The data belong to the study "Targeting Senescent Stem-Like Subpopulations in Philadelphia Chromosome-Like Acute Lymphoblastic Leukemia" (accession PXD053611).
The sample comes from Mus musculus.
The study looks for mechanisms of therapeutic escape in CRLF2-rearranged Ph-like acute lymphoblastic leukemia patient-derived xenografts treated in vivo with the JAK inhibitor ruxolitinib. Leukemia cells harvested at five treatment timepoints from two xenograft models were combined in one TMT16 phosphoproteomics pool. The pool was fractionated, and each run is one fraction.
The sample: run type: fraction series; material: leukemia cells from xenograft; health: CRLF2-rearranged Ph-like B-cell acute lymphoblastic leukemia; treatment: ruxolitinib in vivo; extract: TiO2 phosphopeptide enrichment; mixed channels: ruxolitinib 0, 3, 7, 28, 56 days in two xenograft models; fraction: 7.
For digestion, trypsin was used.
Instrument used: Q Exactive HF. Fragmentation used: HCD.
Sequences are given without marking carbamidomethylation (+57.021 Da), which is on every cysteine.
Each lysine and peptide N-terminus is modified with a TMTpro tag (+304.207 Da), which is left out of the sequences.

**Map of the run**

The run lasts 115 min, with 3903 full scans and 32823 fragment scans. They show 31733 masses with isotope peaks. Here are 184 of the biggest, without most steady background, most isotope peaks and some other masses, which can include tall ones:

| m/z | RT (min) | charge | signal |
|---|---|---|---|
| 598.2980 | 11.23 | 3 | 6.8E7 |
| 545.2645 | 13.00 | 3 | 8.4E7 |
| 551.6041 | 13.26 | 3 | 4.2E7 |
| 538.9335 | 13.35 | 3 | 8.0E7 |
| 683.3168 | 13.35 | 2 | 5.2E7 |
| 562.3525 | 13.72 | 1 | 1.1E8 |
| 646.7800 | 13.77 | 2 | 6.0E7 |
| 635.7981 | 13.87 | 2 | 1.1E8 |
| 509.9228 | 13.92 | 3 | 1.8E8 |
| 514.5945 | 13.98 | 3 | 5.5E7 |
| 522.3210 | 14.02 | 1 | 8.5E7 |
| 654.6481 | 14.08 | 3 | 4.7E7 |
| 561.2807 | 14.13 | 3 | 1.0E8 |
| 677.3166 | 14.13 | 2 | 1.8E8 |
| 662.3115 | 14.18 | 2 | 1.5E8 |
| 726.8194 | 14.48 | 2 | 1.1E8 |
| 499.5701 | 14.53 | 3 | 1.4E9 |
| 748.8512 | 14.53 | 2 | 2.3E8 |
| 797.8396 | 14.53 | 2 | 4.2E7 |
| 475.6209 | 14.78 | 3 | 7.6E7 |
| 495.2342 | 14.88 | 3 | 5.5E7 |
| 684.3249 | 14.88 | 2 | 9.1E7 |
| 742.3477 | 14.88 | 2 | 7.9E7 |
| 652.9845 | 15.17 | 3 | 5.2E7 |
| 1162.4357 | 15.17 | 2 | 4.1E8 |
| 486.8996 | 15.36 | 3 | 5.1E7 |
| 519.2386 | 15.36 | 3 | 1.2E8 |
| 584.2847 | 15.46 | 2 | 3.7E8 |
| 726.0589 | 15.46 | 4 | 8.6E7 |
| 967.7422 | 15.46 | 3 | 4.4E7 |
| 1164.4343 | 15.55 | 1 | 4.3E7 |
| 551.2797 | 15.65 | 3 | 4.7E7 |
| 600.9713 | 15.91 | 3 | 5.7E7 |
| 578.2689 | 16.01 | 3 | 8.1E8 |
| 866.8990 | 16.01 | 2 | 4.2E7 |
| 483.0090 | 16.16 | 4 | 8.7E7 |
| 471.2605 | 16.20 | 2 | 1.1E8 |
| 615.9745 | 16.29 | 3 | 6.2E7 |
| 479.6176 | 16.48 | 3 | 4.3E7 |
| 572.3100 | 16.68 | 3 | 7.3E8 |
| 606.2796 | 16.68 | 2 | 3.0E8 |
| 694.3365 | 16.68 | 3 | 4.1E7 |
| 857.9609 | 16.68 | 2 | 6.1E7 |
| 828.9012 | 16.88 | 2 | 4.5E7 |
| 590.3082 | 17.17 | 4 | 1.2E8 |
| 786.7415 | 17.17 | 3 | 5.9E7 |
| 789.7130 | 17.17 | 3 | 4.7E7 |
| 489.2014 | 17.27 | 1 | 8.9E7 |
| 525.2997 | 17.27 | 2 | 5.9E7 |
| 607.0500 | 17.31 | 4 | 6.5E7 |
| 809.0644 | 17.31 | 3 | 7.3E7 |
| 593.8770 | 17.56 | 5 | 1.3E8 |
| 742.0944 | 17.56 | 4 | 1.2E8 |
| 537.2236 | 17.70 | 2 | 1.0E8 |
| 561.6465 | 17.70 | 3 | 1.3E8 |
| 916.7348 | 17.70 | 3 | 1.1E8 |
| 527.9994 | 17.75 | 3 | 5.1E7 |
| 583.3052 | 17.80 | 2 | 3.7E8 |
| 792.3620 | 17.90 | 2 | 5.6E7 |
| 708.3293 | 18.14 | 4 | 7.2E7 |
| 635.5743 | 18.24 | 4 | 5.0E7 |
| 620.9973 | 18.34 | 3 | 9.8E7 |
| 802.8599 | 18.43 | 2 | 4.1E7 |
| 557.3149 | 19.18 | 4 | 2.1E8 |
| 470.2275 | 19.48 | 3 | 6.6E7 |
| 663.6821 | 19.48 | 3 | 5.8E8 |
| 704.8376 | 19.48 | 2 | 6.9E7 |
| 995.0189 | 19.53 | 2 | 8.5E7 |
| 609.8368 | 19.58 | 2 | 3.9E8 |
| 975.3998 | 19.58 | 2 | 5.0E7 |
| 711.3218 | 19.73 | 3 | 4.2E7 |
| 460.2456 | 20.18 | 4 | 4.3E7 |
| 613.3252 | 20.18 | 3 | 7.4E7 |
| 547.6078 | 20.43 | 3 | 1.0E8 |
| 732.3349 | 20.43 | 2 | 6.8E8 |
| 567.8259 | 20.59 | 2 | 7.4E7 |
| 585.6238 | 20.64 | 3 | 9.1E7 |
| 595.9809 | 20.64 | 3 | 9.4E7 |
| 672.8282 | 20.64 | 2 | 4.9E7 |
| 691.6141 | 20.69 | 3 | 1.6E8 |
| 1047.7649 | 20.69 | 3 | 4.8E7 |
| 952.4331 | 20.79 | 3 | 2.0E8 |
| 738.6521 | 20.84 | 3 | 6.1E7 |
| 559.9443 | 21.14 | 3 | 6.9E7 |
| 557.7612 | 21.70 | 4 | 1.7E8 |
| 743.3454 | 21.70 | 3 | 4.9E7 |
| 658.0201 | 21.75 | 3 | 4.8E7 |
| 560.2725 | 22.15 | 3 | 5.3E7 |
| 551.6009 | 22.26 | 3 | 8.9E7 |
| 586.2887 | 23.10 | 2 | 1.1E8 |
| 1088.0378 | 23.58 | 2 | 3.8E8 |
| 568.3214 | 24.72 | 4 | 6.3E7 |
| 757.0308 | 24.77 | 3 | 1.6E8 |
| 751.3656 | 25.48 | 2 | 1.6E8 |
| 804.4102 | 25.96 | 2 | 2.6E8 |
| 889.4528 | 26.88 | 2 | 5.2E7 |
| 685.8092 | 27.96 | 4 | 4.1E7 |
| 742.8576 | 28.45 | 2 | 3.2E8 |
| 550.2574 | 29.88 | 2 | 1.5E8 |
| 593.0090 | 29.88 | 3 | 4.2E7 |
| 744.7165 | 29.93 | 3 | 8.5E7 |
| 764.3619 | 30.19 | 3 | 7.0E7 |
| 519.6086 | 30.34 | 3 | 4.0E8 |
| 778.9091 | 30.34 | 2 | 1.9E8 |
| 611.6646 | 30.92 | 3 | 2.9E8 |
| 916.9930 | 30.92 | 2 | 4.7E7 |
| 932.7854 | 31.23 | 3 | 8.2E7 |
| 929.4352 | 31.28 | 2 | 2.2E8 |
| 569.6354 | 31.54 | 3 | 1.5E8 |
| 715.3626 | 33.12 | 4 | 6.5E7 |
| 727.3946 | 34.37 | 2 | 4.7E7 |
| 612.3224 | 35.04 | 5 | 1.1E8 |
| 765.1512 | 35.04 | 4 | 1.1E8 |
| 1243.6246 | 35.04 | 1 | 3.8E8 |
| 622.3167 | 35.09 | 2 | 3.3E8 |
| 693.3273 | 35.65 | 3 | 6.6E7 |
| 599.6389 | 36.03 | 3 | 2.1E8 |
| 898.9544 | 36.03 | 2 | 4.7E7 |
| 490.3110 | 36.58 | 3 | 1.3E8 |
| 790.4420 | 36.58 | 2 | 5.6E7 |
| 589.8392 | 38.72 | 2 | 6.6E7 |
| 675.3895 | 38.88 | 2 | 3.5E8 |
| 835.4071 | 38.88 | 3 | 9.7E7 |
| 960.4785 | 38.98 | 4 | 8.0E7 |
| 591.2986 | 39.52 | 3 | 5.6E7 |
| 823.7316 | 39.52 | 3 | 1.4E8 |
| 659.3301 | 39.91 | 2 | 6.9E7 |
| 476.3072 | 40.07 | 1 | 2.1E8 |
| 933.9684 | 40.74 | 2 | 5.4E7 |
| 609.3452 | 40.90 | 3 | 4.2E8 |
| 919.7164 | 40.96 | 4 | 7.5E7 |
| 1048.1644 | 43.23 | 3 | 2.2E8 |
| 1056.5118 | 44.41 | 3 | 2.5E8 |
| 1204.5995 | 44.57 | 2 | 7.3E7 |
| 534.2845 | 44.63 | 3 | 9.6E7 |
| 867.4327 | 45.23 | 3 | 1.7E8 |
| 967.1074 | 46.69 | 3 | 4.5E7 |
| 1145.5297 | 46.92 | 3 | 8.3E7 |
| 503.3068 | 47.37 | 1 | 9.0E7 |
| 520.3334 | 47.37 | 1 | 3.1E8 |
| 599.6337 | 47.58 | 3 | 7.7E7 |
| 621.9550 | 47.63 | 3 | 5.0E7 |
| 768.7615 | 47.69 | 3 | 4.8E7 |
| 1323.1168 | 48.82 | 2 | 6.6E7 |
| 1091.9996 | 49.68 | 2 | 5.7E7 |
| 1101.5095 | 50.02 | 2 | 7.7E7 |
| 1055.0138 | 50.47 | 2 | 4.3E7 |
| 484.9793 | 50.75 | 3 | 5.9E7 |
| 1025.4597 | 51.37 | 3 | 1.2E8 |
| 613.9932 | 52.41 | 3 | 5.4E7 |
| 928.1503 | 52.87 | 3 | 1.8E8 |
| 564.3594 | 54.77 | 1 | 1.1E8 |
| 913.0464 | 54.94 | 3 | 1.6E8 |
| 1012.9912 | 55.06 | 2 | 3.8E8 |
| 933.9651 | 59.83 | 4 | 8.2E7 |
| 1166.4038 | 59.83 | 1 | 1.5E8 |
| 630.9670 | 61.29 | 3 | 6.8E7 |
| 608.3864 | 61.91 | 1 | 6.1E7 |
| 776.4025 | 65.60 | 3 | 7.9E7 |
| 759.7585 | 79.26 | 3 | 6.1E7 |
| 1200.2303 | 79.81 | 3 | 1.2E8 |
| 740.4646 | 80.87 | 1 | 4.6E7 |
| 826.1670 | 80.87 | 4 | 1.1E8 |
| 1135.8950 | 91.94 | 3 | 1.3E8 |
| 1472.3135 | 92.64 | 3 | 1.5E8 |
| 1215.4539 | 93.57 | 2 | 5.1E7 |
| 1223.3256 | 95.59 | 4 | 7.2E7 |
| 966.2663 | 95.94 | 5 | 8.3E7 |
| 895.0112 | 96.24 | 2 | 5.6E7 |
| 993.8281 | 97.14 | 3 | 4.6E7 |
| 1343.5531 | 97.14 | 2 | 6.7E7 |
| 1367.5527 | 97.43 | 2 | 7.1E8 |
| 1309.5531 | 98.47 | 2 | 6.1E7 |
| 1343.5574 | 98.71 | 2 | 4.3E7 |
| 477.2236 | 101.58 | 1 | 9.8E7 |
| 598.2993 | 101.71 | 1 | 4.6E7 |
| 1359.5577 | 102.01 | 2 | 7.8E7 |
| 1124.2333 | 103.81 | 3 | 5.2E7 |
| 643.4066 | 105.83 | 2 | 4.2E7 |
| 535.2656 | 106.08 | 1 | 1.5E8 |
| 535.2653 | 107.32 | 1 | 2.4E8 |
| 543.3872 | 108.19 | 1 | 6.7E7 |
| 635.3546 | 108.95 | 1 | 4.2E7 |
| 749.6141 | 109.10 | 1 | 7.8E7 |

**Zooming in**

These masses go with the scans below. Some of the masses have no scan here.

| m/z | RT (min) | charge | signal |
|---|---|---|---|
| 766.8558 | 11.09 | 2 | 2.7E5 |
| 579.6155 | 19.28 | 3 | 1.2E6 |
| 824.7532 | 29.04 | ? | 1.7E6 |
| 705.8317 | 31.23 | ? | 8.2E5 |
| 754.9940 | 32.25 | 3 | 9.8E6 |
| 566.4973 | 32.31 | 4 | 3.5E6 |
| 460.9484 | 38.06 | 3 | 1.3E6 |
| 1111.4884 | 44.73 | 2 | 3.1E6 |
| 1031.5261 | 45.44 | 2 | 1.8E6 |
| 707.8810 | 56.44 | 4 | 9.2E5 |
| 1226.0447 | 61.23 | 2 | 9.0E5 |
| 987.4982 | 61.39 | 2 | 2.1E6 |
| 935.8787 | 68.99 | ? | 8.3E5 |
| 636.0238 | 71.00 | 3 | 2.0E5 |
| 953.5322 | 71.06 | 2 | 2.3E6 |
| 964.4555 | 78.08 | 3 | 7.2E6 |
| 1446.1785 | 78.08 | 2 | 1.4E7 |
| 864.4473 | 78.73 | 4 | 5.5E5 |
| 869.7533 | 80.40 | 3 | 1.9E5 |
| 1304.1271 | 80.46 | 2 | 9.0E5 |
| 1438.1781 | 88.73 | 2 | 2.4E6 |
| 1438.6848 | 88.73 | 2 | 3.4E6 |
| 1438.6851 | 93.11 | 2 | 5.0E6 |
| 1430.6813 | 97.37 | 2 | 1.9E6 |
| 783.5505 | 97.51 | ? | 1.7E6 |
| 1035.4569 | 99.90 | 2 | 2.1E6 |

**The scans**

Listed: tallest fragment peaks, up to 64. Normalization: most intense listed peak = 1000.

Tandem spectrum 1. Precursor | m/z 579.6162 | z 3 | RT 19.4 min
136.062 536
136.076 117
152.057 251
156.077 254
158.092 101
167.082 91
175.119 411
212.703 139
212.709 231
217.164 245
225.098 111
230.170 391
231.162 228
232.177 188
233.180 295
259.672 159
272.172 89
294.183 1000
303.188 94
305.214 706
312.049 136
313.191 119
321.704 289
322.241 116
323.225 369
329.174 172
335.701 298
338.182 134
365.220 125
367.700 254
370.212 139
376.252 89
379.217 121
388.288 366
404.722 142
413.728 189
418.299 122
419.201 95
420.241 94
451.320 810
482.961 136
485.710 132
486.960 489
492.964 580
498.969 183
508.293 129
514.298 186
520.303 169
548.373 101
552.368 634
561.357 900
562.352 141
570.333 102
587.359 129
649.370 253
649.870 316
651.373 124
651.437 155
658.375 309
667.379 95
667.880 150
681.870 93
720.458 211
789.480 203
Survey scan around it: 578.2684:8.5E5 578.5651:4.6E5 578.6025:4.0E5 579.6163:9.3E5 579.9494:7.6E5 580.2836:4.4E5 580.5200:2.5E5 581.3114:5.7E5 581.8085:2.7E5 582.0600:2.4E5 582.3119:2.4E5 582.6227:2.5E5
Annotation: 231.162 b1++; 259.672 b2++; 294.183 b3-H3PO4++; 305.214 intact tag; 367.700 b4-H3PO4++; 451.320 y1; 552.368 y2; 587.359 b3-H3PO4; 651.437 y3; 720.458 y4-H3PO4
ID: RGS(ph)M(ox)SS(ph)VTK (prob. 0.75) or RGS(ph)M(ox)S(ph)SVTK (prob. 0.20)
These differ only in where the modification sits.

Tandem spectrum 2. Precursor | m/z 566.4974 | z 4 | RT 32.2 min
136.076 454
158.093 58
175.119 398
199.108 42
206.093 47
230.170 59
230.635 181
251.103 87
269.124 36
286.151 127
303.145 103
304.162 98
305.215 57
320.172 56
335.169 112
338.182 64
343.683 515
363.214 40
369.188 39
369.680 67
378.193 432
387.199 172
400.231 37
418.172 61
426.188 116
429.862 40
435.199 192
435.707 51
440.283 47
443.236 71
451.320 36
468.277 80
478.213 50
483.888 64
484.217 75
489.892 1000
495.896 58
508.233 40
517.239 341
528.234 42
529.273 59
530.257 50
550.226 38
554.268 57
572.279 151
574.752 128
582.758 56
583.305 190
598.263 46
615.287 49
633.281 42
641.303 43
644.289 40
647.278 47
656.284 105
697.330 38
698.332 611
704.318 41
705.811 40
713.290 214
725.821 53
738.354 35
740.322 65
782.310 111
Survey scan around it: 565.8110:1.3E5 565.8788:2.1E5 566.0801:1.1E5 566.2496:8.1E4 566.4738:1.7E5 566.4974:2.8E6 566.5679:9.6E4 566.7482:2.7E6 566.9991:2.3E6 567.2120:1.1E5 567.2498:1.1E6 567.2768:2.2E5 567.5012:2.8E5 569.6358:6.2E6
Annotation: 136.076 Imm-Y; 158.093 y1-NH3; 175.119 y1; 230.635 y3++; 286.151 y2-H2O; 304.162 y2; 305.215 intact tag; 320.172 internal YR; 335.169 y5-NH3++; 343.683 y5++; 378.193 y6-H3PO4++; 418.172 y6-H2O++; 435.199 internal DYR; 435.707 y7-H3PO4++; 440.283 a1; 443.236 y3-NH3; 468.277 b1; 517.239 y8-H3PO4++; 550.226 internal DDYR; 572.279 y4-NH3; 574.752 y9-H3PO4++; 583.305 b2; 598.263 internal YRDY; 698.332 b3; 705.811 b8++; 740.322 b9-H3PO4++
ID: YDDYRDYDS(ph)PERER (prob. 0.99)

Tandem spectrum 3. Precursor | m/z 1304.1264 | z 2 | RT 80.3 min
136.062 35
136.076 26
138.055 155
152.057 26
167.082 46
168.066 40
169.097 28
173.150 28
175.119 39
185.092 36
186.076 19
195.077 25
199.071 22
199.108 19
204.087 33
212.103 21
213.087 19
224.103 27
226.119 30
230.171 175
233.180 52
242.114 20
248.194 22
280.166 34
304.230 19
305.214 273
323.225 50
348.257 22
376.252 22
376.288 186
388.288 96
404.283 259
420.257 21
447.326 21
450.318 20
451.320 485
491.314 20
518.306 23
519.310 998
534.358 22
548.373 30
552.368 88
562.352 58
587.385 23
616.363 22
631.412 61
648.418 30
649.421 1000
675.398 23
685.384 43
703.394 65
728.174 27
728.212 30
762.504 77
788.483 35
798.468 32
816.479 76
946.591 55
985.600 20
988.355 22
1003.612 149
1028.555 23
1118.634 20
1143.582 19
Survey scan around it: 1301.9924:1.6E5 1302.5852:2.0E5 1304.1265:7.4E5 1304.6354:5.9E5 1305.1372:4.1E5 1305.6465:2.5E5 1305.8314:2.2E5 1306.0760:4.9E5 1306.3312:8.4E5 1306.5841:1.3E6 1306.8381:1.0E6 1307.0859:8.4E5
Annotation: 167.082 internal PS-H2O; 185.092 internal PS; 199.108 internal PT; 213.087 internal DP; 224.103 internal GPS-H2O; 242.114 internal GPS; 305.214 intact tag; 376.288 a1; 404.283 b1; 451.320 y1; 491.314 a2; 519.310 b2; 534.358 y2-H2O; 552.368 y2; 616.363 b3; 631.412 y3-H2O; 649.421 y3; 675.398 a4; 685.384 b4-H2O; 703.394 b4; 762.504 y4; 788.483 a5; 798.468 b5-H2O; 816.479 b5; 946.591 y6; 985.600 y7-H2O; 1003.612 y7; 1028.555 b7-CH4SO; 1118.634 y8; 1143.582 b8-CH4SO
ID: VDPSLM(ox)EDS(ph)DDGPSLPTK (prob. 0.99)

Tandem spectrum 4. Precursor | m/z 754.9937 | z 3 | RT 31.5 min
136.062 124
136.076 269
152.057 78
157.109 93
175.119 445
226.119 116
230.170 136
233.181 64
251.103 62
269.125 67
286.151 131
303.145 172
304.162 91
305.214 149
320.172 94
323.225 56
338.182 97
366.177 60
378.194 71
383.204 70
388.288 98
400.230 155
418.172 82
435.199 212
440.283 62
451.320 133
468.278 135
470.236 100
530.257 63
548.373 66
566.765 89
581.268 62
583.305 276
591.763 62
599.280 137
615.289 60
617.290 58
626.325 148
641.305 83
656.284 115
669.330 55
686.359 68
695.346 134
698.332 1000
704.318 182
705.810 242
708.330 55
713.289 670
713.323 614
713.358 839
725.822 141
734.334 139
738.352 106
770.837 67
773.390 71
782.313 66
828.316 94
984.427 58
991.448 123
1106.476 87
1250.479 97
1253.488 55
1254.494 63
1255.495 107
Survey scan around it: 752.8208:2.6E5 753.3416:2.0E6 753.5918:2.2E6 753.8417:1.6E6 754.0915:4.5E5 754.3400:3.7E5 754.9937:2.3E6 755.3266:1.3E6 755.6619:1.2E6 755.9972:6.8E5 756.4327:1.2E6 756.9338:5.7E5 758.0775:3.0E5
The same neutral mass as scan 2, in a different charge state. Shared peaks include that scan's b1, b2, b3, b8++, y1 and y2.
Annotation: 136.076 Imm-Y; 157.109 y1-H2O; 175.119 y1; 286.151 y2-H2O; 304.162 y2; 305.214 intact tag; 378.194 y6-H3PO4++; 383.204 internal PER; 418.172 y6-H2O++; 435.199 internal DYR; 440.283 a1; 468.278 b1; 566.765 b6++; 583.305 b2; 669.330 y5-NH3; 686.359 y5; 698.332 b3; 705.810 b8++; 734.334 y11-H3PO4++
ID: YDDYRDYDS(ph)PERER (prob. 0.99)

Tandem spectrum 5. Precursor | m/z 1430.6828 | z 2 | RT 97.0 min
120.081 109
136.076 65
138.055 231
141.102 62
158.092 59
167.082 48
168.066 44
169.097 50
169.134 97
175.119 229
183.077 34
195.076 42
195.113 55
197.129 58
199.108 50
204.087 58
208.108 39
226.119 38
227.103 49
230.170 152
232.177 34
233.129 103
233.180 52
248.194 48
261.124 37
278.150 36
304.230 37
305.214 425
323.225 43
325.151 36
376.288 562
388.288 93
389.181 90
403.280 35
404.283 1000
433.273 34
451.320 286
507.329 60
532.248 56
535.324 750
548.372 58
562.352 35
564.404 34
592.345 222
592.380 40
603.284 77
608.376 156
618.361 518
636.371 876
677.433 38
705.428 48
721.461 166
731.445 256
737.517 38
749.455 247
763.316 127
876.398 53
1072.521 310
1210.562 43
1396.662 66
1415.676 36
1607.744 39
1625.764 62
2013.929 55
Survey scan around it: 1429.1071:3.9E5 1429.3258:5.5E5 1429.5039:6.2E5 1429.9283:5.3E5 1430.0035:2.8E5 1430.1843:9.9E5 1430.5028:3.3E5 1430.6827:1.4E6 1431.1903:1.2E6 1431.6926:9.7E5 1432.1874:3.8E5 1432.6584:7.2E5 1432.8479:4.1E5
Annotation: 136.076 Imm-Y; 141.102 internal PA-CO; 158.092 y1-NH3; 169.097 internal PA; 169.134 internal PV-CO; 175.119 y1; 197.129 internal PV; 226.119 internal QP; 233.129 internal PY-CO; 261.124 internal PY; 305.214 intact tag; 376.288 a1; 389.181 internal PYQ; 404.283 b1; 507.329 a2; 532.248 y5; 535.324 b2; 603.284 y6; 608.376 a3; 618.361 b3-H2O; 636.371 b3; 721.461 a4; 731.445 b4-H2O; 749.455 b4; 763.316 y7; 876.398 y8; 1072.521 y10; 1396.662 y14-H3PO4
ID: VMTIPYQPMPASS(ph)PVICAGGQDR via the M+1 peak (prob. 0.85) or VMTIPYQPMPAS(ph)SPVICAGGQDR via the M+1 peak (prob. 0.10)
These differ only in where the modification sits.

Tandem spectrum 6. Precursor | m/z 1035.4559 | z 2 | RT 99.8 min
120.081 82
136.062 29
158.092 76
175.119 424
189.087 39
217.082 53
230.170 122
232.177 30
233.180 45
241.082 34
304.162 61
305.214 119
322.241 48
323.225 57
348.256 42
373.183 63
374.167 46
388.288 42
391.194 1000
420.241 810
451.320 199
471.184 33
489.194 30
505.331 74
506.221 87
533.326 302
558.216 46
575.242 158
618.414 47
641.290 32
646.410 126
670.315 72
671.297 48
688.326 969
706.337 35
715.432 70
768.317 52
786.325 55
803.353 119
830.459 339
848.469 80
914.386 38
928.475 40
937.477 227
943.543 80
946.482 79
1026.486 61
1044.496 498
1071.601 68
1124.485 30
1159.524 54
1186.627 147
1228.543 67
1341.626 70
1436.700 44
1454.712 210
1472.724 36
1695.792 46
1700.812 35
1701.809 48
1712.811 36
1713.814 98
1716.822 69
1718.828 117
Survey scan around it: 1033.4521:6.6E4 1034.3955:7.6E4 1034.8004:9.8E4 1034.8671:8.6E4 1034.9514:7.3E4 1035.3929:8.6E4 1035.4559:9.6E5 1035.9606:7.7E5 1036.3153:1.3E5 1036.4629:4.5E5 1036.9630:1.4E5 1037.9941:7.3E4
Annotation: 158.092 y1-NH3; 175.119 y1; 189.087 internal SE-CO; 217.082 internal SE; 304.162 y2; 305.214 intact tag; 373.183 y3-H2O; 374.167 y3-NH3; 391.194 y3; 420.241 b1; 489.194 y4-NH3; 505.331 a2; 506.221 y4; 533.326 b2; 575.242 y5-H3PO4; 618.414 a3; 646.410 b3; 688.326 y6-H3PO4; 715.432 b4-H3PO4; 803.353 y7-H3PO4; 830.459 b5-H3PO4; 943.543 b6-H3PO4; 1044.496 y9-H3PO4; 1071.601 b7-H3PO4; 1159.524 y10-H3PO4; 1186.627 b8-H3PO4
ID: DLLS(ph)DLQDIS(ph)DSER (prob. 0.99)

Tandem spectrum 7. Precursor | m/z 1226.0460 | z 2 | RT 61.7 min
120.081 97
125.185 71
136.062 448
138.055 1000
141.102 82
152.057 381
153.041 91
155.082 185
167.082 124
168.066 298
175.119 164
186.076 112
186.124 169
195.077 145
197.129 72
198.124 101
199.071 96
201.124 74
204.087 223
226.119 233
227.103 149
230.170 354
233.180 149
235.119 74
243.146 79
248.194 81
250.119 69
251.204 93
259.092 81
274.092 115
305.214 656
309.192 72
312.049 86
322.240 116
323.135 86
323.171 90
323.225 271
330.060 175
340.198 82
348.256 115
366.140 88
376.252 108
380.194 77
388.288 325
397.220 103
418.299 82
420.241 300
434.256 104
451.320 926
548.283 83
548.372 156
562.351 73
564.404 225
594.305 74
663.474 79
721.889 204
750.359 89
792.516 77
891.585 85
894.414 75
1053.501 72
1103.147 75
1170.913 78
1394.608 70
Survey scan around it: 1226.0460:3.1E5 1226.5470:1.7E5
Annotation: 305.214 intact tag; 420.241 b1; 451.320 y1; 564.404 y2; 594.305 b3; 663.474 y3; 750.359 b5-H3PO4; 792.516 y4; 891.585 y5; 894.414 b7-H3PO4
ID: DSSS(ph)SGSGS(ph)DNDVEVIK (prob. 0.40) or DSSSS(ph)GSGS(ph)DNDVEVIK (prob. 0.30) or DSSSSGS(ph)GS(ph)DNDVEVIK (prob. 0.10)
These differ only in where the modification sits.

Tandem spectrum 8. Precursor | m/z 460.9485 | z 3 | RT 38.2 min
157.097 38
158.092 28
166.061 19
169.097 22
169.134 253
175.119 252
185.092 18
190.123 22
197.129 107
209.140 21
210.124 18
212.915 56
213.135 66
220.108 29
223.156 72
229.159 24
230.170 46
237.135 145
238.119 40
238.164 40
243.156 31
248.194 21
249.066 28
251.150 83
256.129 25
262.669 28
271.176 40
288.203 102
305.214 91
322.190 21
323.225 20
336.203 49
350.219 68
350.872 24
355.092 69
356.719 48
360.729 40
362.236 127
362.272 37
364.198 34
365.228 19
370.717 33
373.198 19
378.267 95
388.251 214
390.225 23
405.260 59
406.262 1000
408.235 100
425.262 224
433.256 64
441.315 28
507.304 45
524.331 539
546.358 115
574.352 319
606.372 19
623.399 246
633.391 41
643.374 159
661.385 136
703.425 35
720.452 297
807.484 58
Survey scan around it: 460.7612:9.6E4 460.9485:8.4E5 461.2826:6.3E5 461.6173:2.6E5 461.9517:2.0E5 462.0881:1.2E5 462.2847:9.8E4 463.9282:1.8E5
Annotation: 157.097 internal SP-CO; 158.092 y1-NH3; 169.097 internal PA; 169.134 internal PV-CO; 175.119 y1; 185.092 internal SP; 197.129 internal PV; 209.140 internal VH-CO; 213.135 y3++; 223.156 internal HI-CO; 237.135 internal VH; 238.119 internal PAS-H2O; 251.150 internal HI; 256.129 internal PAS; 262.669 y4++; 271.176 y2-NH3; 288.203 y2; 305.214 intact tag; 336.203 internal VVH; 350.219 internal VHI; 360.729 y6++; 378.267 a1; 406.262 b1; 408.235 y3-NH3; 425.262 y3; 433.256 internal PVVH; 507.304 y4-NH3; 524.331 y4; 546.358 a3; 574.352 b3; 606.372 y5-NH3; 623.399 y5; 633.391 a4; 643.374 b4-H2O; 661.385 b4; 703.425 y6-NH3; 720.452 y6; 807.484 y7
ID: TPASPVVHIR (prob. 0.99)

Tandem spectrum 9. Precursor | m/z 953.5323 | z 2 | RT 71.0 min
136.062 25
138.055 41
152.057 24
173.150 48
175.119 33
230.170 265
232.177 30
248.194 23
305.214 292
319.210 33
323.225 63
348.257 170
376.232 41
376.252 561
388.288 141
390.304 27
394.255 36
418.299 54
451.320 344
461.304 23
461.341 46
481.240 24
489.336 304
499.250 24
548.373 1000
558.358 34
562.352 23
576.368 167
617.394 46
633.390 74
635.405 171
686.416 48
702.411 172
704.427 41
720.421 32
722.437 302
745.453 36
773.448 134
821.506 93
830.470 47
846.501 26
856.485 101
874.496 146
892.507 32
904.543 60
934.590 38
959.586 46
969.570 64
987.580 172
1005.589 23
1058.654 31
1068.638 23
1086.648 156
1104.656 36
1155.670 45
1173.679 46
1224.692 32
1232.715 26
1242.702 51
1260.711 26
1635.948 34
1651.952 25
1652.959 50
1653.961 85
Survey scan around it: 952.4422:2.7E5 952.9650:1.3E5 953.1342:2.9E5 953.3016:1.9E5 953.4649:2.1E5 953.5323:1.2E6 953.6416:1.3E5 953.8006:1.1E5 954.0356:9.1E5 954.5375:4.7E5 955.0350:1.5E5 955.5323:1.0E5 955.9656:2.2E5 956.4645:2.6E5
Annotation: 305.214 intact tag; 348.257 a1; 376.252 b1; 451.320 y1; 461.341 a2; 489.336 b2; 548.373 y2; 558.358 b3-H2O; 576.368 b3; 617.394 y3-H2O; 633.390 b4; 635.405 y3; 702.411 b5-H2O; 704.427 y4-H2O; 720.421 b5; 722.437 y4; 773.448 b6-H2O; 821.506 y5; 874.496 b7-H3PO4; 904.543 precursor-H3PO4++; 934.590 y6; 987.580 b8-H3PO4; 1086.648 b9-H3PO4; 1173.679 b10-H3PO4; 1232.715 y10-H3PO4; 1260.711 b11-H3PO4
ID: ALSGSAT(ph)LVSSPK (prob. 0.85) or ALSGS(ph)ATLVSSPK (prob. 0.10)
These differ only in where the modification sits.

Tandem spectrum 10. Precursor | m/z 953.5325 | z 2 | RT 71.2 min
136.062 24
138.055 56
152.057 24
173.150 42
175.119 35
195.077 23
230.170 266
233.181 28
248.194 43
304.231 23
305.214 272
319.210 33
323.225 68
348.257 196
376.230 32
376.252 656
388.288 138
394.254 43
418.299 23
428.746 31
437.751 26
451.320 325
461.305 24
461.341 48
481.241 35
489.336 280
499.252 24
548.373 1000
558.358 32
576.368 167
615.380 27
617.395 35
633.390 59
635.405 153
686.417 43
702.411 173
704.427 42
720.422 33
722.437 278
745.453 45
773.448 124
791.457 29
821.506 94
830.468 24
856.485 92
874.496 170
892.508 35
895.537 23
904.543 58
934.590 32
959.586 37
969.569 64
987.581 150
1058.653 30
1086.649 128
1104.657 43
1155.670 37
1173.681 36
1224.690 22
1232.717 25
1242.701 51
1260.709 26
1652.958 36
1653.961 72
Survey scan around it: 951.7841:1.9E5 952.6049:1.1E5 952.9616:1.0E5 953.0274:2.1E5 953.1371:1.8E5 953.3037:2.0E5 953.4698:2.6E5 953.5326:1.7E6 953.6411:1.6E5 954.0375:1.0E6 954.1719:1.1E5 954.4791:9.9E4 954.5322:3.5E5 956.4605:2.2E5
Same precursor as scan 9 and at about the same time. Shared peaks include that scan's b4, b5, y1, y2, y3, y4, y5 and y6.
Annotation: 305.214 intact tag; 348.257 a1; 376.252 b1; 451.320 y1; 461.341 a2; 489.336 b2; 548.373 y2; 558.358 b3-H2O; 576.368 b3; 615.380 b4-H2O; 617.395 y3-H2O; 633.390 b4; 635.405 y3; 702.411 b5-H2O; 704.427 y4-H2O; 720.422 b5; 722.437 y4; 773.448 b6-H2O; 791.457 b6; 821.506 y5; 874.496 b7-H3PO4; 904.543 precursor-H3PO4++; 934.590 y6; 987.581 b8-H3PO4; 1086.649 b9-H3PO4; 1173.681 b10-H3PO4; 1232.717 y10-H3PO4; 1260.709 b11-H3PO4
ID: ALSGSAT(ph)LVSSPK (prob. 0.98)

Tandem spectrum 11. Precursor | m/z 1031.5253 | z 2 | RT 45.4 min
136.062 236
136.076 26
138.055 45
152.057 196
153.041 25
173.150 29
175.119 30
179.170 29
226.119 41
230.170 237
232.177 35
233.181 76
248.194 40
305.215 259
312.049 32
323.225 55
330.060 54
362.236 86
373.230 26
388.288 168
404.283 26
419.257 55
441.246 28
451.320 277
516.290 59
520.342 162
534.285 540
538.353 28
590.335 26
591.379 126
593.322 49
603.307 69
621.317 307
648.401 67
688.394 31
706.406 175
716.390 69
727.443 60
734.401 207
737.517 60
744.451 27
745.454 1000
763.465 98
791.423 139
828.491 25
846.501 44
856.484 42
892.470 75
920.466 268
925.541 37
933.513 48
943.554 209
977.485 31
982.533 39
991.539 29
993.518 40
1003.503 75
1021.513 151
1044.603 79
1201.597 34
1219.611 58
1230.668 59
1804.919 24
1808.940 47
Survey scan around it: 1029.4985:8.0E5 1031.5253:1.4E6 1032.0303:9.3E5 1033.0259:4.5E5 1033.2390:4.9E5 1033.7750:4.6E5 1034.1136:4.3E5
Annotation: 226.119 internal PGA; 305.215 intact tag; 362.236 b1; 419.257 b2; 451.320 y1; 520.342 y2-H3PO4; 534.285 b3; 591.379 y3-H3PO4; 593.322 a4; 603.307 b4-H2O; 621.317 b4; 648.401 y4-H3PO4; 706.406 a5; 716.390 b5-H2O; 734.401 b5; 745.454 y5-H3PO4; 791.423 b6; 846.501 y6-H3PO4; 892.470 a7; 920.466 b7; 943.554 y7-H3PO4; 982.533 precursor-H3PO4++; 993.518 a8; 1003.503 b8-H2O; 1021.513 b8; 1044.603 y8-H3PO4; 1201.597 b10-H2O; 1219.611 b10; 1230.668 y10-H3PO4
ID: GGDSIGETPTPGAS(ph)K (prob. 0.99)

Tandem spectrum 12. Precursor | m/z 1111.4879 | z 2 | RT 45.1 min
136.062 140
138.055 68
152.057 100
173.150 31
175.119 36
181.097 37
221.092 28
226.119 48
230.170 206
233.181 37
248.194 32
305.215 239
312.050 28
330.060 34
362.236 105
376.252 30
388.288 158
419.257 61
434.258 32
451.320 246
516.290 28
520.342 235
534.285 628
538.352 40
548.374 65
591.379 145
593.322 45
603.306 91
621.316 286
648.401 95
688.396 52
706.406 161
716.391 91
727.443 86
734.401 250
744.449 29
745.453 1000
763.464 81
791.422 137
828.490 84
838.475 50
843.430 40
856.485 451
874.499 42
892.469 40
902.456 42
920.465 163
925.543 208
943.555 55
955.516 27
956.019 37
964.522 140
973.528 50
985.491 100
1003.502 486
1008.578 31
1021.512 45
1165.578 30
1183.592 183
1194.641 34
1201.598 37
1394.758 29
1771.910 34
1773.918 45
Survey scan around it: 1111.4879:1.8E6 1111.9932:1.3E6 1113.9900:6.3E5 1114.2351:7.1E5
Compared with scan 11, this peptide measures about 159.93 Da heavier. The peaks in common include that scan's b1, b2, b3, b4, b5, b6, b7 and y1.
Annotation: 226.119 internal PGA; 305.215 intact tag; 362.236 b1; 419.257 b2; 451.320 y1; 520.342 y2-H3PO4; 534.285 b3; 591.379 y3-H3PO4; 593.322 a4; 603.306 b4-H2O; 621.316 b4; 648.401 y4-H3PO4; 706.406 a5; 716.391 b5-H2O; 734.401 b5; 745.453 y5-H3PO4; 791.422 b6; 843.430 y5; 892.469 a7; 902.456 b7-H2O; 920.465 b7; 1003.502 b8-H3PO4
ID: GGDSIGET(ph)PT(ph)PGAS(ph)K (prob. 0.90)

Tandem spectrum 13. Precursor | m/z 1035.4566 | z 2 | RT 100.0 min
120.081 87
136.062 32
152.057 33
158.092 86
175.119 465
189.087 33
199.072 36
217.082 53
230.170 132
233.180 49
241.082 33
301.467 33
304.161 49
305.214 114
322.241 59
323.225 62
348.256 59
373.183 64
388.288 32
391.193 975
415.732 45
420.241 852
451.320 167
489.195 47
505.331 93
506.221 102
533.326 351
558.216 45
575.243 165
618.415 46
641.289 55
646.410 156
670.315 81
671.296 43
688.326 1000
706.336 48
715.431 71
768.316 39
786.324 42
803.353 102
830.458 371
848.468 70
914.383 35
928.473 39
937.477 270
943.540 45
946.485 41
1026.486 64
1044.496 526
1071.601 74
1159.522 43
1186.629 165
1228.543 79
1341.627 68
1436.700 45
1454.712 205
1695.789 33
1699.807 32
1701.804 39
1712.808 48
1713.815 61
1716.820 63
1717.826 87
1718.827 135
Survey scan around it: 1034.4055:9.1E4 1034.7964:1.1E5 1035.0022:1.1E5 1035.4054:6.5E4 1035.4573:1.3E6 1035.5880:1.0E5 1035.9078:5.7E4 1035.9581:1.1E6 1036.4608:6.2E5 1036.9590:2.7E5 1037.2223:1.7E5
Same precursor as scan 6 and at about the same time. Recurring here: scan 6's b1, b2, b3, y1, y2, y3 and y4.
Annotation: 158.092 y1-NH3; 175.119 y1; 189.087 internal SE-CO; 199.072 internal SE-H2O; 217.082 internal SE; 304.161 y2; 305.214 intact tag; 373.183 y3-H2O; 391.193 y3; 420.241 b1; 489.195 y4-NH3; 505.331 a2; 506.221 y4; 533.326 b2; 575.243 y5-H3PO4; 618.415 a3; 646.410 b3; 688.326 y6-H3PO4; 715.431 b4-H3PO4; 803.353 y7-H3PO4; 830.458 b5-H3PO4; 943.540 b6-H3PO4; 1044.496 y9-H3PO4; 1071.601 b7-H3PO4; 1159.522 y10-H3PO4; 1186.629 b8-H3PO4
ID: DLLS(ph)DLQDIS(ph)DSER (prob. 0.99)

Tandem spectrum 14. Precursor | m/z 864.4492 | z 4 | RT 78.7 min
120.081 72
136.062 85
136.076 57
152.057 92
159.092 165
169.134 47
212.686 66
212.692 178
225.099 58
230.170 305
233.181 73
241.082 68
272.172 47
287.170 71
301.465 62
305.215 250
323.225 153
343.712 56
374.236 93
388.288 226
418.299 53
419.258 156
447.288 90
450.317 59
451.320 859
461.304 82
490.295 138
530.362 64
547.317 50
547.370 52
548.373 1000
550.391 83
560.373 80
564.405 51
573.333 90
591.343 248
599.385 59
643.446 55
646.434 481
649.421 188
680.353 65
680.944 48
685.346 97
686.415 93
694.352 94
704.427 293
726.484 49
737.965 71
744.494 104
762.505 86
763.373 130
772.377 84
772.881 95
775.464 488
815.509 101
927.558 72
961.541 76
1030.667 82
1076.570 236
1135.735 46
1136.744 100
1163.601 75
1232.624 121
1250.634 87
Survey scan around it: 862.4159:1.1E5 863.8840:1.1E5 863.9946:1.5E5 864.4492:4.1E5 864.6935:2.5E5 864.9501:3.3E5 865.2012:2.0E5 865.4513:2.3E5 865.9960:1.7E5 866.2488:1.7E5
Annotation: 159.092 Imm-W; 225.099 internal SH; 305.215 intact tag; 419.258 b1; 451.320 y1; 490.295 b2; 530.362 y2-H2O; 548.373 y2; 573.333 b3-H2O; 591.343 b3; 643.446 internal PKL; 646.434 y6++; 649.421 y3; 680.944 y7-H3PO4++; 685.346 b10-H2O++; 686.415 b4-H2O; 694.352 b10++; 704.427 b4; 737.965 y8-H3PO4++; 744.494 y4-H2O; 762.505 y4; 772.377 b12-H3PO4++; 772.881 b12-H3PO4++ isotope; 775.464 b5; 961.541 b6; 1076.570 b7; 1163.601 b8; 1232.624 b9-H2O; 1250.634 b9
ID: NATLAWDSSHSS(ph)IQNS(ph)PKLTPK (prob. 0.45) or NATLAWDSSHS(ph)SIQNS(ph)PKLTPK (prob. 0.40) or NATLAWDSS(ph)HSSIQNS(ph)PKLTPK (prob. 0.10)
These differ only in where the modification sits.

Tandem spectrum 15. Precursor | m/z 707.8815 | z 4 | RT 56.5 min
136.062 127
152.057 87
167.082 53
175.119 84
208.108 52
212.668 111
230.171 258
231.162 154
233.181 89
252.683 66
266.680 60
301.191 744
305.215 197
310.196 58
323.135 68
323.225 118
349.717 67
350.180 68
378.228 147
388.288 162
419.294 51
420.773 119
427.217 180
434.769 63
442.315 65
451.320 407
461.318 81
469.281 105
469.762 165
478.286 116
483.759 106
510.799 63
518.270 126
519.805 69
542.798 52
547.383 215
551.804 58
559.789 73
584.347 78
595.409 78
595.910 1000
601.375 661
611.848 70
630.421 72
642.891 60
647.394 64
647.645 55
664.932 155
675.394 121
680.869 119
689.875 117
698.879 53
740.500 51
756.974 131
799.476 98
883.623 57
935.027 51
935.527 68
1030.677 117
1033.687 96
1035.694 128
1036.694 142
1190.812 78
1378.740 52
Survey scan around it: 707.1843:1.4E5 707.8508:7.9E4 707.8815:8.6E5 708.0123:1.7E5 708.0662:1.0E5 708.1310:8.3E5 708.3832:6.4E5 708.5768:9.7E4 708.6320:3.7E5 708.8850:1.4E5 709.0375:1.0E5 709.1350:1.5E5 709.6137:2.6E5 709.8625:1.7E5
Annotation: 231.162 b1++; 266.680 b2++; 301.191 b3-H3PO4++; 305.215 intact tag; 349.717 b4-H3PO4++; 350.180 b3++; 378.228 b5-H3PO4++; 427.217 b5++; 434.769 b6-H3PO4++; 442.315 y2++; 451.320 y1; 461.318 b1; 478.286 b7-H3PO4++; 483.759 b6++; 518.270 b7-H2O++; 547.383 y4++; 551.804 b8-H3PO4++; 595.910 y5++; 601.375 b3-H3PO4; 630.421 y6-H3PO4++; 740.500 internal PPIK; 883.623 y2; 1190.812 y5
ID: RAS(ph)PGLSM(ox)PSSS(ph)PPIKK (prob. 0.90)

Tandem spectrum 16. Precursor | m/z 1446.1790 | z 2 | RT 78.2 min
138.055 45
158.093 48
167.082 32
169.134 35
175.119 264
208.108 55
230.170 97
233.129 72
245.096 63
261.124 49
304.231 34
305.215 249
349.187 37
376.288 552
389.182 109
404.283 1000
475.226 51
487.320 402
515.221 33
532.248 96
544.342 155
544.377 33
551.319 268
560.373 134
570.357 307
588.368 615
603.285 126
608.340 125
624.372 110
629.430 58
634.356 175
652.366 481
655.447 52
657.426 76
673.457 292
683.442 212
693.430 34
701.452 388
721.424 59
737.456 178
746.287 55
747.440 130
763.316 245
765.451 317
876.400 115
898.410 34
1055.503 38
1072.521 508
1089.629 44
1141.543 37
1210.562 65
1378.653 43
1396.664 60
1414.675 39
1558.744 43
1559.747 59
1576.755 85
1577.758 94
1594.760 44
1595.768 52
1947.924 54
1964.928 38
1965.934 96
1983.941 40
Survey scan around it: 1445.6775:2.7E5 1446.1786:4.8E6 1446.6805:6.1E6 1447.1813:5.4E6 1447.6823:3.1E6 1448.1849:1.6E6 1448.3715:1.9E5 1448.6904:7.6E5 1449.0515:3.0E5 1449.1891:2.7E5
Annotation: 158.093 y1-NH3; 175.119 y1; 233.129 internal PY-CO; 245.096 internal PM(ox); 261.124 internal PY; 305.215 intact tag; 376.288 a1; 389.182 internal PYQ; 404.283 b1; 475.226 y4; 487.320 b2-CH4SO; 515.221 y5-NH3; 532.248 y5; 551.319 b2; 588.368 b3-CH4SO; 603.285 y6; 624.372 a3; 634.356 b3-H2O; 652.366 b3; 701.452 b4-CH4SO; 737.456 a4; 746.287 y7-NH3; 747.440 b4-H2O; 763.316 y7; 765.451 b4; 876.400 y8; 1055.503 y10-NH3; 1072.521 y10; 1089.629 b7-CH4SO; 1141.543 y11-H3PO4; 1396.664 y14-H3PO4
ID: VM(ox)TIPYQPM(ox)PASS(ph)PVICAGGQDR (prob. 0.85) or VM(ox)TIPY(ph)QPM(ox)PASSPVICAGGQDR (prob. 0.10)
These differ only in where the modification sits.

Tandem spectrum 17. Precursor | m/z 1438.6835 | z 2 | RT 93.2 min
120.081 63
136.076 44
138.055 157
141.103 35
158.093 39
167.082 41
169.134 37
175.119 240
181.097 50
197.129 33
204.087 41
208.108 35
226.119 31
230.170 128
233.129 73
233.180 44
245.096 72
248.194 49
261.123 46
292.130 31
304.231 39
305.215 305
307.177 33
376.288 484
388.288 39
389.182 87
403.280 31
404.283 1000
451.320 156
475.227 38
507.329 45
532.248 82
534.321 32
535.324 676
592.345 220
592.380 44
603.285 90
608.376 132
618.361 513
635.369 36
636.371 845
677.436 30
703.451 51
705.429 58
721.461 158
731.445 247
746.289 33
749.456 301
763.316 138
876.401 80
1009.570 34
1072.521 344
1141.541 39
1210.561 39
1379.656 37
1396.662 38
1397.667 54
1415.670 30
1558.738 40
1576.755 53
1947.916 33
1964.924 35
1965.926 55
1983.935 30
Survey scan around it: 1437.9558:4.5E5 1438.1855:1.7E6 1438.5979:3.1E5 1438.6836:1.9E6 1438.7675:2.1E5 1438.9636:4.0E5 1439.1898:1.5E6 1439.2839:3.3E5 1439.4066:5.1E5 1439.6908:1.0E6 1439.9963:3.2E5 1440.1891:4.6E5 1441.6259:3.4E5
Annotation: 136.076 Imm-Y; 158.093 y1-NH3; 169.134 internal PV-CO; 175.119 y1; 197.129 internal PV; 226.119 internal QP; 233.129 internal PY-CO; 245.096 internal PM(ox); 261.123 internal PY; 292.130 internal YQ; 305.215 intact tag; 376.288 a1; 389.182 internal PYQ; 404.283 b1; 475.227 y4; 507.329 a2; 532.248 y5; 535.324 b2; 603.285 y6; 608.376 a3; 618.361 b3-H2O; 636.371 b3; 721.461 a4; 731.445 b4-H2O; 746.289 y7-NH3; 749.456 b4; 763.316 y7; 876.401 y8; 1009.570 b6; 1072.521 y10; 1141.541 y11-H3PO4; 1396.662 y14-H3PO4; 1397.667 y14-H3PO4 isotope
ID: VMTIPYQPM(ox)PASS(ph)PVICAGGQDR via the M+1 peak (prob. 0.90) or VMTIPYQPM(ox)PAS(ph)SPVICAGGQDR via the M+1 peak (prob. 0.05)
These differ only in where the modification sits.

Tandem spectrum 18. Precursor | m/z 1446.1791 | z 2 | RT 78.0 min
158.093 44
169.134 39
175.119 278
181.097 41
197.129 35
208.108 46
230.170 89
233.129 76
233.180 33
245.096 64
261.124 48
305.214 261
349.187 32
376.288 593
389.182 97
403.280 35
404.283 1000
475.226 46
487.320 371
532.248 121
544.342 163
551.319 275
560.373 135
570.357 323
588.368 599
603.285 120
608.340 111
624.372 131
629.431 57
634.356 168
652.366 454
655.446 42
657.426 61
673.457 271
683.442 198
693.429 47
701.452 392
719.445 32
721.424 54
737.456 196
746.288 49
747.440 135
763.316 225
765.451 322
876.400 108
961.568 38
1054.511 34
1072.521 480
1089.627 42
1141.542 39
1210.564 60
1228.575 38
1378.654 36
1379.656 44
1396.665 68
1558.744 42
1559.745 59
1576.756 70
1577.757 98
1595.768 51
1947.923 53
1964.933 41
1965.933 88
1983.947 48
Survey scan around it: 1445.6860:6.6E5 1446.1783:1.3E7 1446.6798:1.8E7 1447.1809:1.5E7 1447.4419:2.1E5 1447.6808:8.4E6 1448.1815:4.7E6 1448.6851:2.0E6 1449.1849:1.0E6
Same precursor as scan 16 and at about the same time. Shared peaks include that scan's b4, y1, y4, y5, y6, y7, y8 and y10.
Annotation: 158.093 y1-NH3; 169.134 internal PV-CO; 175.119 y1; 197.129 internal PV; 233.129 internal PY-CO; 245.096 internal PM(ox); 261.124 internal PY; 305.214 intact tag; 376.288 a1; 389.182 internal PYQ; 404.283 b1; 475.226 y4; 487.320 b2-CH4SO; 532.248 y5; 551.319 b2; 588.368 b3-CH4SO; 603.285 y6; 624.372 a3; 634.356 b3-H2O; 652.366 b3; 701.452 b4-CH4SO; 737.456 a4; 746.288 y7-NH3; 747.440 b4-H2O; 763.316 y7; 765.451 b4; 876.400 y8; 961.568 b6-CH4SO; 1054.511 y10-H2O; 1072.521 y10; 1089.627 b7-CH4SO; 1141.542 y11-H3PO4; 1228.575 y12-H3PO4; 1396.665 y14-H3PO4
ID: VM(ox)TIPYQPM(ox)PASS(ph)PVICAGGQDR (prob. 0.95)

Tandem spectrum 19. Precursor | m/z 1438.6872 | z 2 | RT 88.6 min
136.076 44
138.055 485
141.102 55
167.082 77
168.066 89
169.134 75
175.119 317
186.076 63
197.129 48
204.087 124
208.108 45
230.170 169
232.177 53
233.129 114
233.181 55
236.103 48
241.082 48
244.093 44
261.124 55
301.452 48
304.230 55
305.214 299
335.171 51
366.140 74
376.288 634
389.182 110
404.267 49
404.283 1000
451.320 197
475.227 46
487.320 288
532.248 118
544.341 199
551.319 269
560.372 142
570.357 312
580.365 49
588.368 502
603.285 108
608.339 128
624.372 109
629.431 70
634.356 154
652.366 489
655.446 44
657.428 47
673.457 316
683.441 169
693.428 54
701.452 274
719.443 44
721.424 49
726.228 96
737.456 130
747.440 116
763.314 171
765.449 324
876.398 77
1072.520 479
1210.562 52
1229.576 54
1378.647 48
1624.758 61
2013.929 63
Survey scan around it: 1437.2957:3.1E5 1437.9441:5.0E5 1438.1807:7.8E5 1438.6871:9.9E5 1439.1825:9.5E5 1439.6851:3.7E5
Annotation: 136.076 Imm-Y; 169.134 internal PV-CO; 175.119 y1; 197.129 internal PV; 233.129 internal PY-CO; 244.093 internal QD; 261.124 internal PY; 305.214 intact tag; 376.288 a1; 389.182 internal PYQ; 404.283 b1; 475.227 y4; 487.320 b2-CH4SO; 532.248 y5; 551.319 b2; 588.368 b3-CH4SO; 603.285 y6; 624.372 a3; 634.356 b3-H2O; 652.366 b3; 701.452 b4-CH4SO; 737.456 a4; 747.440 b4-H2O; 763.314 y7; 765.449 b4; 876.398 y8; 1072.520 y10; 1624.758 y16-H3PO4
ID: VM(ox)TIPYQPMPASS(ph)PVICAGGQDR via the M+1 peak (prob. 0.85) or VM(ox)TIPYQPMPAS(ph)SPVICAGGQDR via the M+1 peak (prob. 0.10)
These differ only in where the modification sits.

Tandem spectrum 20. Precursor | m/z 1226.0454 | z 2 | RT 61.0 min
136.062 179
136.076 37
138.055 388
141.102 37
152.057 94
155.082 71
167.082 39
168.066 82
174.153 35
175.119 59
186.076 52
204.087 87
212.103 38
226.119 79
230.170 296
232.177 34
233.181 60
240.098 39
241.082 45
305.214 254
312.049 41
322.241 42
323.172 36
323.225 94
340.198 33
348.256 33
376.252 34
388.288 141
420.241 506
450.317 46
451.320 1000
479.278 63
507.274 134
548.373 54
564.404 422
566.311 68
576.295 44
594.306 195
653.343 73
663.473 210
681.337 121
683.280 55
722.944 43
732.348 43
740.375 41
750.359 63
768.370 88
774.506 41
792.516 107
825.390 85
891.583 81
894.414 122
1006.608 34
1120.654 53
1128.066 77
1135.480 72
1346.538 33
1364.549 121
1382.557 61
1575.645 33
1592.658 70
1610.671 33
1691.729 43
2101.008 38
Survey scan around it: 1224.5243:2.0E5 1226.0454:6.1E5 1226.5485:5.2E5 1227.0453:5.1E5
Annotation: 305.214 intact tag; 420.241 b1; 451.320 y1; 479.278 a2; 507.274 b2; 564.404 y2; 566.311 a3; 576.295 b3-H2O; 594.306 b3; 653.343 a4; 663.473 y3; 681.337 b4; 740.375 a5; 750.359 b5-H2O; 768.370 b5; 774.506 y4-H2O; 792.516 y4; 825.390 b6; 891.583 y5; 894.414 b7-H3PO4; 1006.608 y6; 1120.654 y7
ID: DSSSSGS(ph)GS(ph)DNDVEVIK (prob. 0.99)

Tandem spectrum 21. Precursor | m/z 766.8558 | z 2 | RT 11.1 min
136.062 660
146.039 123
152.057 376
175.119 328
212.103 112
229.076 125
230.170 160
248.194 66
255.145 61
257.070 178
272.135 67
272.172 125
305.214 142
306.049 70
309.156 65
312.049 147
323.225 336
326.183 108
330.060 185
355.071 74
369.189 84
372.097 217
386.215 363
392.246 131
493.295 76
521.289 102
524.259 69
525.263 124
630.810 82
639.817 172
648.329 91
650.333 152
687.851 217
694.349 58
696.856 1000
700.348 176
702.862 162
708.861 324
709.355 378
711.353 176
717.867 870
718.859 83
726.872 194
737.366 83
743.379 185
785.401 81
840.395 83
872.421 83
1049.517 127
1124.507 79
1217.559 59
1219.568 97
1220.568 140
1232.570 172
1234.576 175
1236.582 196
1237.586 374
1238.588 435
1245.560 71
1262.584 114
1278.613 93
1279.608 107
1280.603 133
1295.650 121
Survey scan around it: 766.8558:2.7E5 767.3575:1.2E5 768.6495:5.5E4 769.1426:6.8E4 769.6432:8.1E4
Annotation: 175.119 y1; 272.135 y2-NH3; 305.214 intact tag; 369.189 y3-NH3; 386.215 y3; 392.246 b1; 493.295 a2; 521.289 b2; 525.263 b7-H3PO4++; 630.810 b9-H3PO4++; 650.333 b3; 717.867 precursor-H3PO4++; 737.366 b4; 785.401 y7-H3PO4; 1049.517 b7-H3PO4
ID: SEESRSS(ph)PNR (prob. 0.85) or SEES(ph)RSSPNR (prob. 0.05)
These differ only in where the modification sits.

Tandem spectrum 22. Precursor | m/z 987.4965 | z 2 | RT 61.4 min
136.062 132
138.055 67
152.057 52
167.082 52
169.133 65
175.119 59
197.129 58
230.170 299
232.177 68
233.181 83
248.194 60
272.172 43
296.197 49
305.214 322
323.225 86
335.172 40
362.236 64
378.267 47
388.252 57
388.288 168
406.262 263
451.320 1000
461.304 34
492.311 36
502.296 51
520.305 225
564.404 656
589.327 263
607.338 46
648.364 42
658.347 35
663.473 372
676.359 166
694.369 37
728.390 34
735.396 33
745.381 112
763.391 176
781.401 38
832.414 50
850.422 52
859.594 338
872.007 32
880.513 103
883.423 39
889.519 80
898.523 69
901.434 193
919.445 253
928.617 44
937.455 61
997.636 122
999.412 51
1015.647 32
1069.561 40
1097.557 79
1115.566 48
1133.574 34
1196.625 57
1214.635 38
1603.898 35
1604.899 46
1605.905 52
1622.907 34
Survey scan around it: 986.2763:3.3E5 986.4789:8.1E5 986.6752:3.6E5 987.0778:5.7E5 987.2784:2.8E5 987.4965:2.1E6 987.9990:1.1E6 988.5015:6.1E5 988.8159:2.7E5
Annotation: 169.133 internal PV-CO; 197.129 internal PV; 296.197 internal PVV; 305.214 intact tag; 378.267 a1; 406.262 b1; 451.320 y1; 492.311 a2; 502.296 b2-H2O; 520.305 b2; 564.404 y2; 589.327 b3-H2O; 607.338 b3; 663.473 y3; 676.359 b4-H2O; 694.369 b4; 763.391 b5-H3PO4; 850.422 b6-H3PO4; 859.594 y5; 928.617 y6-H3PO4; 1015.647 y7-H3PO4
ID: TNSSS(ph)SS(ph)PVVLK (prob. 0.55) or TNSSSS(ph)S(ph)PVVLK (prob. 0.40)
These differ only in where the modification sits.

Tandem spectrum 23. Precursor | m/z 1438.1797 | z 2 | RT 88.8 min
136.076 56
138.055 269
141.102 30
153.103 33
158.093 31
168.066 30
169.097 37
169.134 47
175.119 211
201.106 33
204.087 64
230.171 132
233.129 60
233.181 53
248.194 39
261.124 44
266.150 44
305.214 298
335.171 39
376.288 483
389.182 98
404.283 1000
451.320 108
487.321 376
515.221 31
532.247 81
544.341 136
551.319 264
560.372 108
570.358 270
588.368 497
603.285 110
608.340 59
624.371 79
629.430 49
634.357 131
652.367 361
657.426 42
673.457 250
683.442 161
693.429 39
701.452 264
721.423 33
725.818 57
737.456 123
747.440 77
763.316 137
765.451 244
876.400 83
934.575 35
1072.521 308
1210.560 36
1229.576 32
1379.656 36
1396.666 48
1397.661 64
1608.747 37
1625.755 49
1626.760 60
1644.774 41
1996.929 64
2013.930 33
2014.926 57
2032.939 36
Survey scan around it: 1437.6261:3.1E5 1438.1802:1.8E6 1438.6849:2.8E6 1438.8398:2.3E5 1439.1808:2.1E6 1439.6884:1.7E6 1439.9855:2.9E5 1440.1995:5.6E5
Annotation: 136.076 Imm-Y; 141.102 internal PA-CO; 158.093 y1-NH3; 169.097 internal PA; 175.119 y1; 233.129 internal PY-CO; 261.124 internal PY; 305.214 intact tag; 376.288 a1; 389.182 internal PYQ; 404.283 b1; 487.321 b2-CH4SO; 515.221 y5-NH3; 532.247 y5; 551.319 b2; 588.368 b3-CH4SO; 603.285 y6; 624.371 a3; 634.357 b3-H2O; 652.367 b3; 701.452 b4-CH4SO; 737.456 a4; 747.440 b4-H2O; 763.316 y7; 765.451 b4; 876.400 y8; 1072.521 y10; 1396.666 y14-H3PO4; 1397.661 y14-H3PO4 isotope
ID: VM(ox)TIPYQPMPASS(ph)PVICAGGQDR (prob. 0.50) or VM(ox)TIPY(ph)QPMPASSPVICAGGQDR (prob. 0.40) or VM(ox)TIPYQPMPAS(ph)SPVICAGGQDR (prob. 0.05)
These differ only in where the modification sits.

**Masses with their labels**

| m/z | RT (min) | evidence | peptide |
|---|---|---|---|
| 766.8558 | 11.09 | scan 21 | SEESRSS(ph)PNR (site uncertain) |
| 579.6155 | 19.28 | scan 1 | RGS(ph)M(ox)SS(ph)VTK (site uncertain) |
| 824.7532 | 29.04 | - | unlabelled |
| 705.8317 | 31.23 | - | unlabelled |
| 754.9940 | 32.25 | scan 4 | YDDYRDYDS(ph)PERER |
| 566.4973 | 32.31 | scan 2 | YDDYRDYDS(ph)PERER |
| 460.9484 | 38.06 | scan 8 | TPASPVVHIR |
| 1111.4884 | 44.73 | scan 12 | GGDSIGET(ph)PT(ph)PGAS(ph)K |
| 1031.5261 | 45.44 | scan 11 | GGDSIGETPTPGAS(ph)K |
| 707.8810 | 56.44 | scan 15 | RAS(ph)PGLSM(ox)PSSS(ph)PPIKK |
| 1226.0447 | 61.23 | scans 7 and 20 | DSSSSGS(ph)GS(ph)DNDVEVIK |
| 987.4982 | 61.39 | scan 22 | TNSSS(ph)SS(ph)PVVLK (site uncertain) |
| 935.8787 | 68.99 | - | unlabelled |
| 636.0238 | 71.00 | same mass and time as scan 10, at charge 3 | ALSGSAT(ph)LVSSPK |
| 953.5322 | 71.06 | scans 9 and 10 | ALSGSAT(ph)LVSSPK |
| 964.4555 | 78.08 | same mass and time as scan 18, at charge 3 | VM(ox)TIPYQPM(ox)PASS(ph)PVICAGGQDR |
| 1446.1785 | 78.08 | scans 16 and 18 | VM(ox)TIPYQPM(ox)PASS(ph)PVICAGGQDR |
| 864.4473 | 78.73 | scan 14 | NATLAWDSSHSS(ph)IQNS(ph)PKLTPK (site uncertain) |
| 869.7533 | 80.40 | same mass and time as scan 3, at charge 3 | VDPSLM(ox)EDS(ph)DDGPSLPTK |
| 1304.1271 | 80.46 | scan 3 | VDPSLM(ox)EDS(ph)DDGPSLPTK |
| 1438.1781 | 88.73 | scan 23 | VM(ox)TIPYQPMPASS(ph)PVICAGGQDR (site uncertain) |
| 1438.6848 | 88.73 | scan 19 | VM(ox)TIPYQPMPASS(ph)PVICAGGQDR via the M+1 peak (site uncertain) |
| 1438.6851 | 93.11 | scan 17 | VMTIPYQPM(ox)PASS(ph)PVICAGGQDR via the M+1 peak (site uncertain) |
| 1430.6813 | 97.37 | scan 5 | VMTIPYQPMPASS(ph)PVICAGGQDR via the M+1 peak (site uncertain) |
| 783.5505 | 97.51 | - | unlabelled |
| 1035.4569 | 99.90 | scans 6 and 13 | DLLS(ph)DLQDIS(ph)DSER |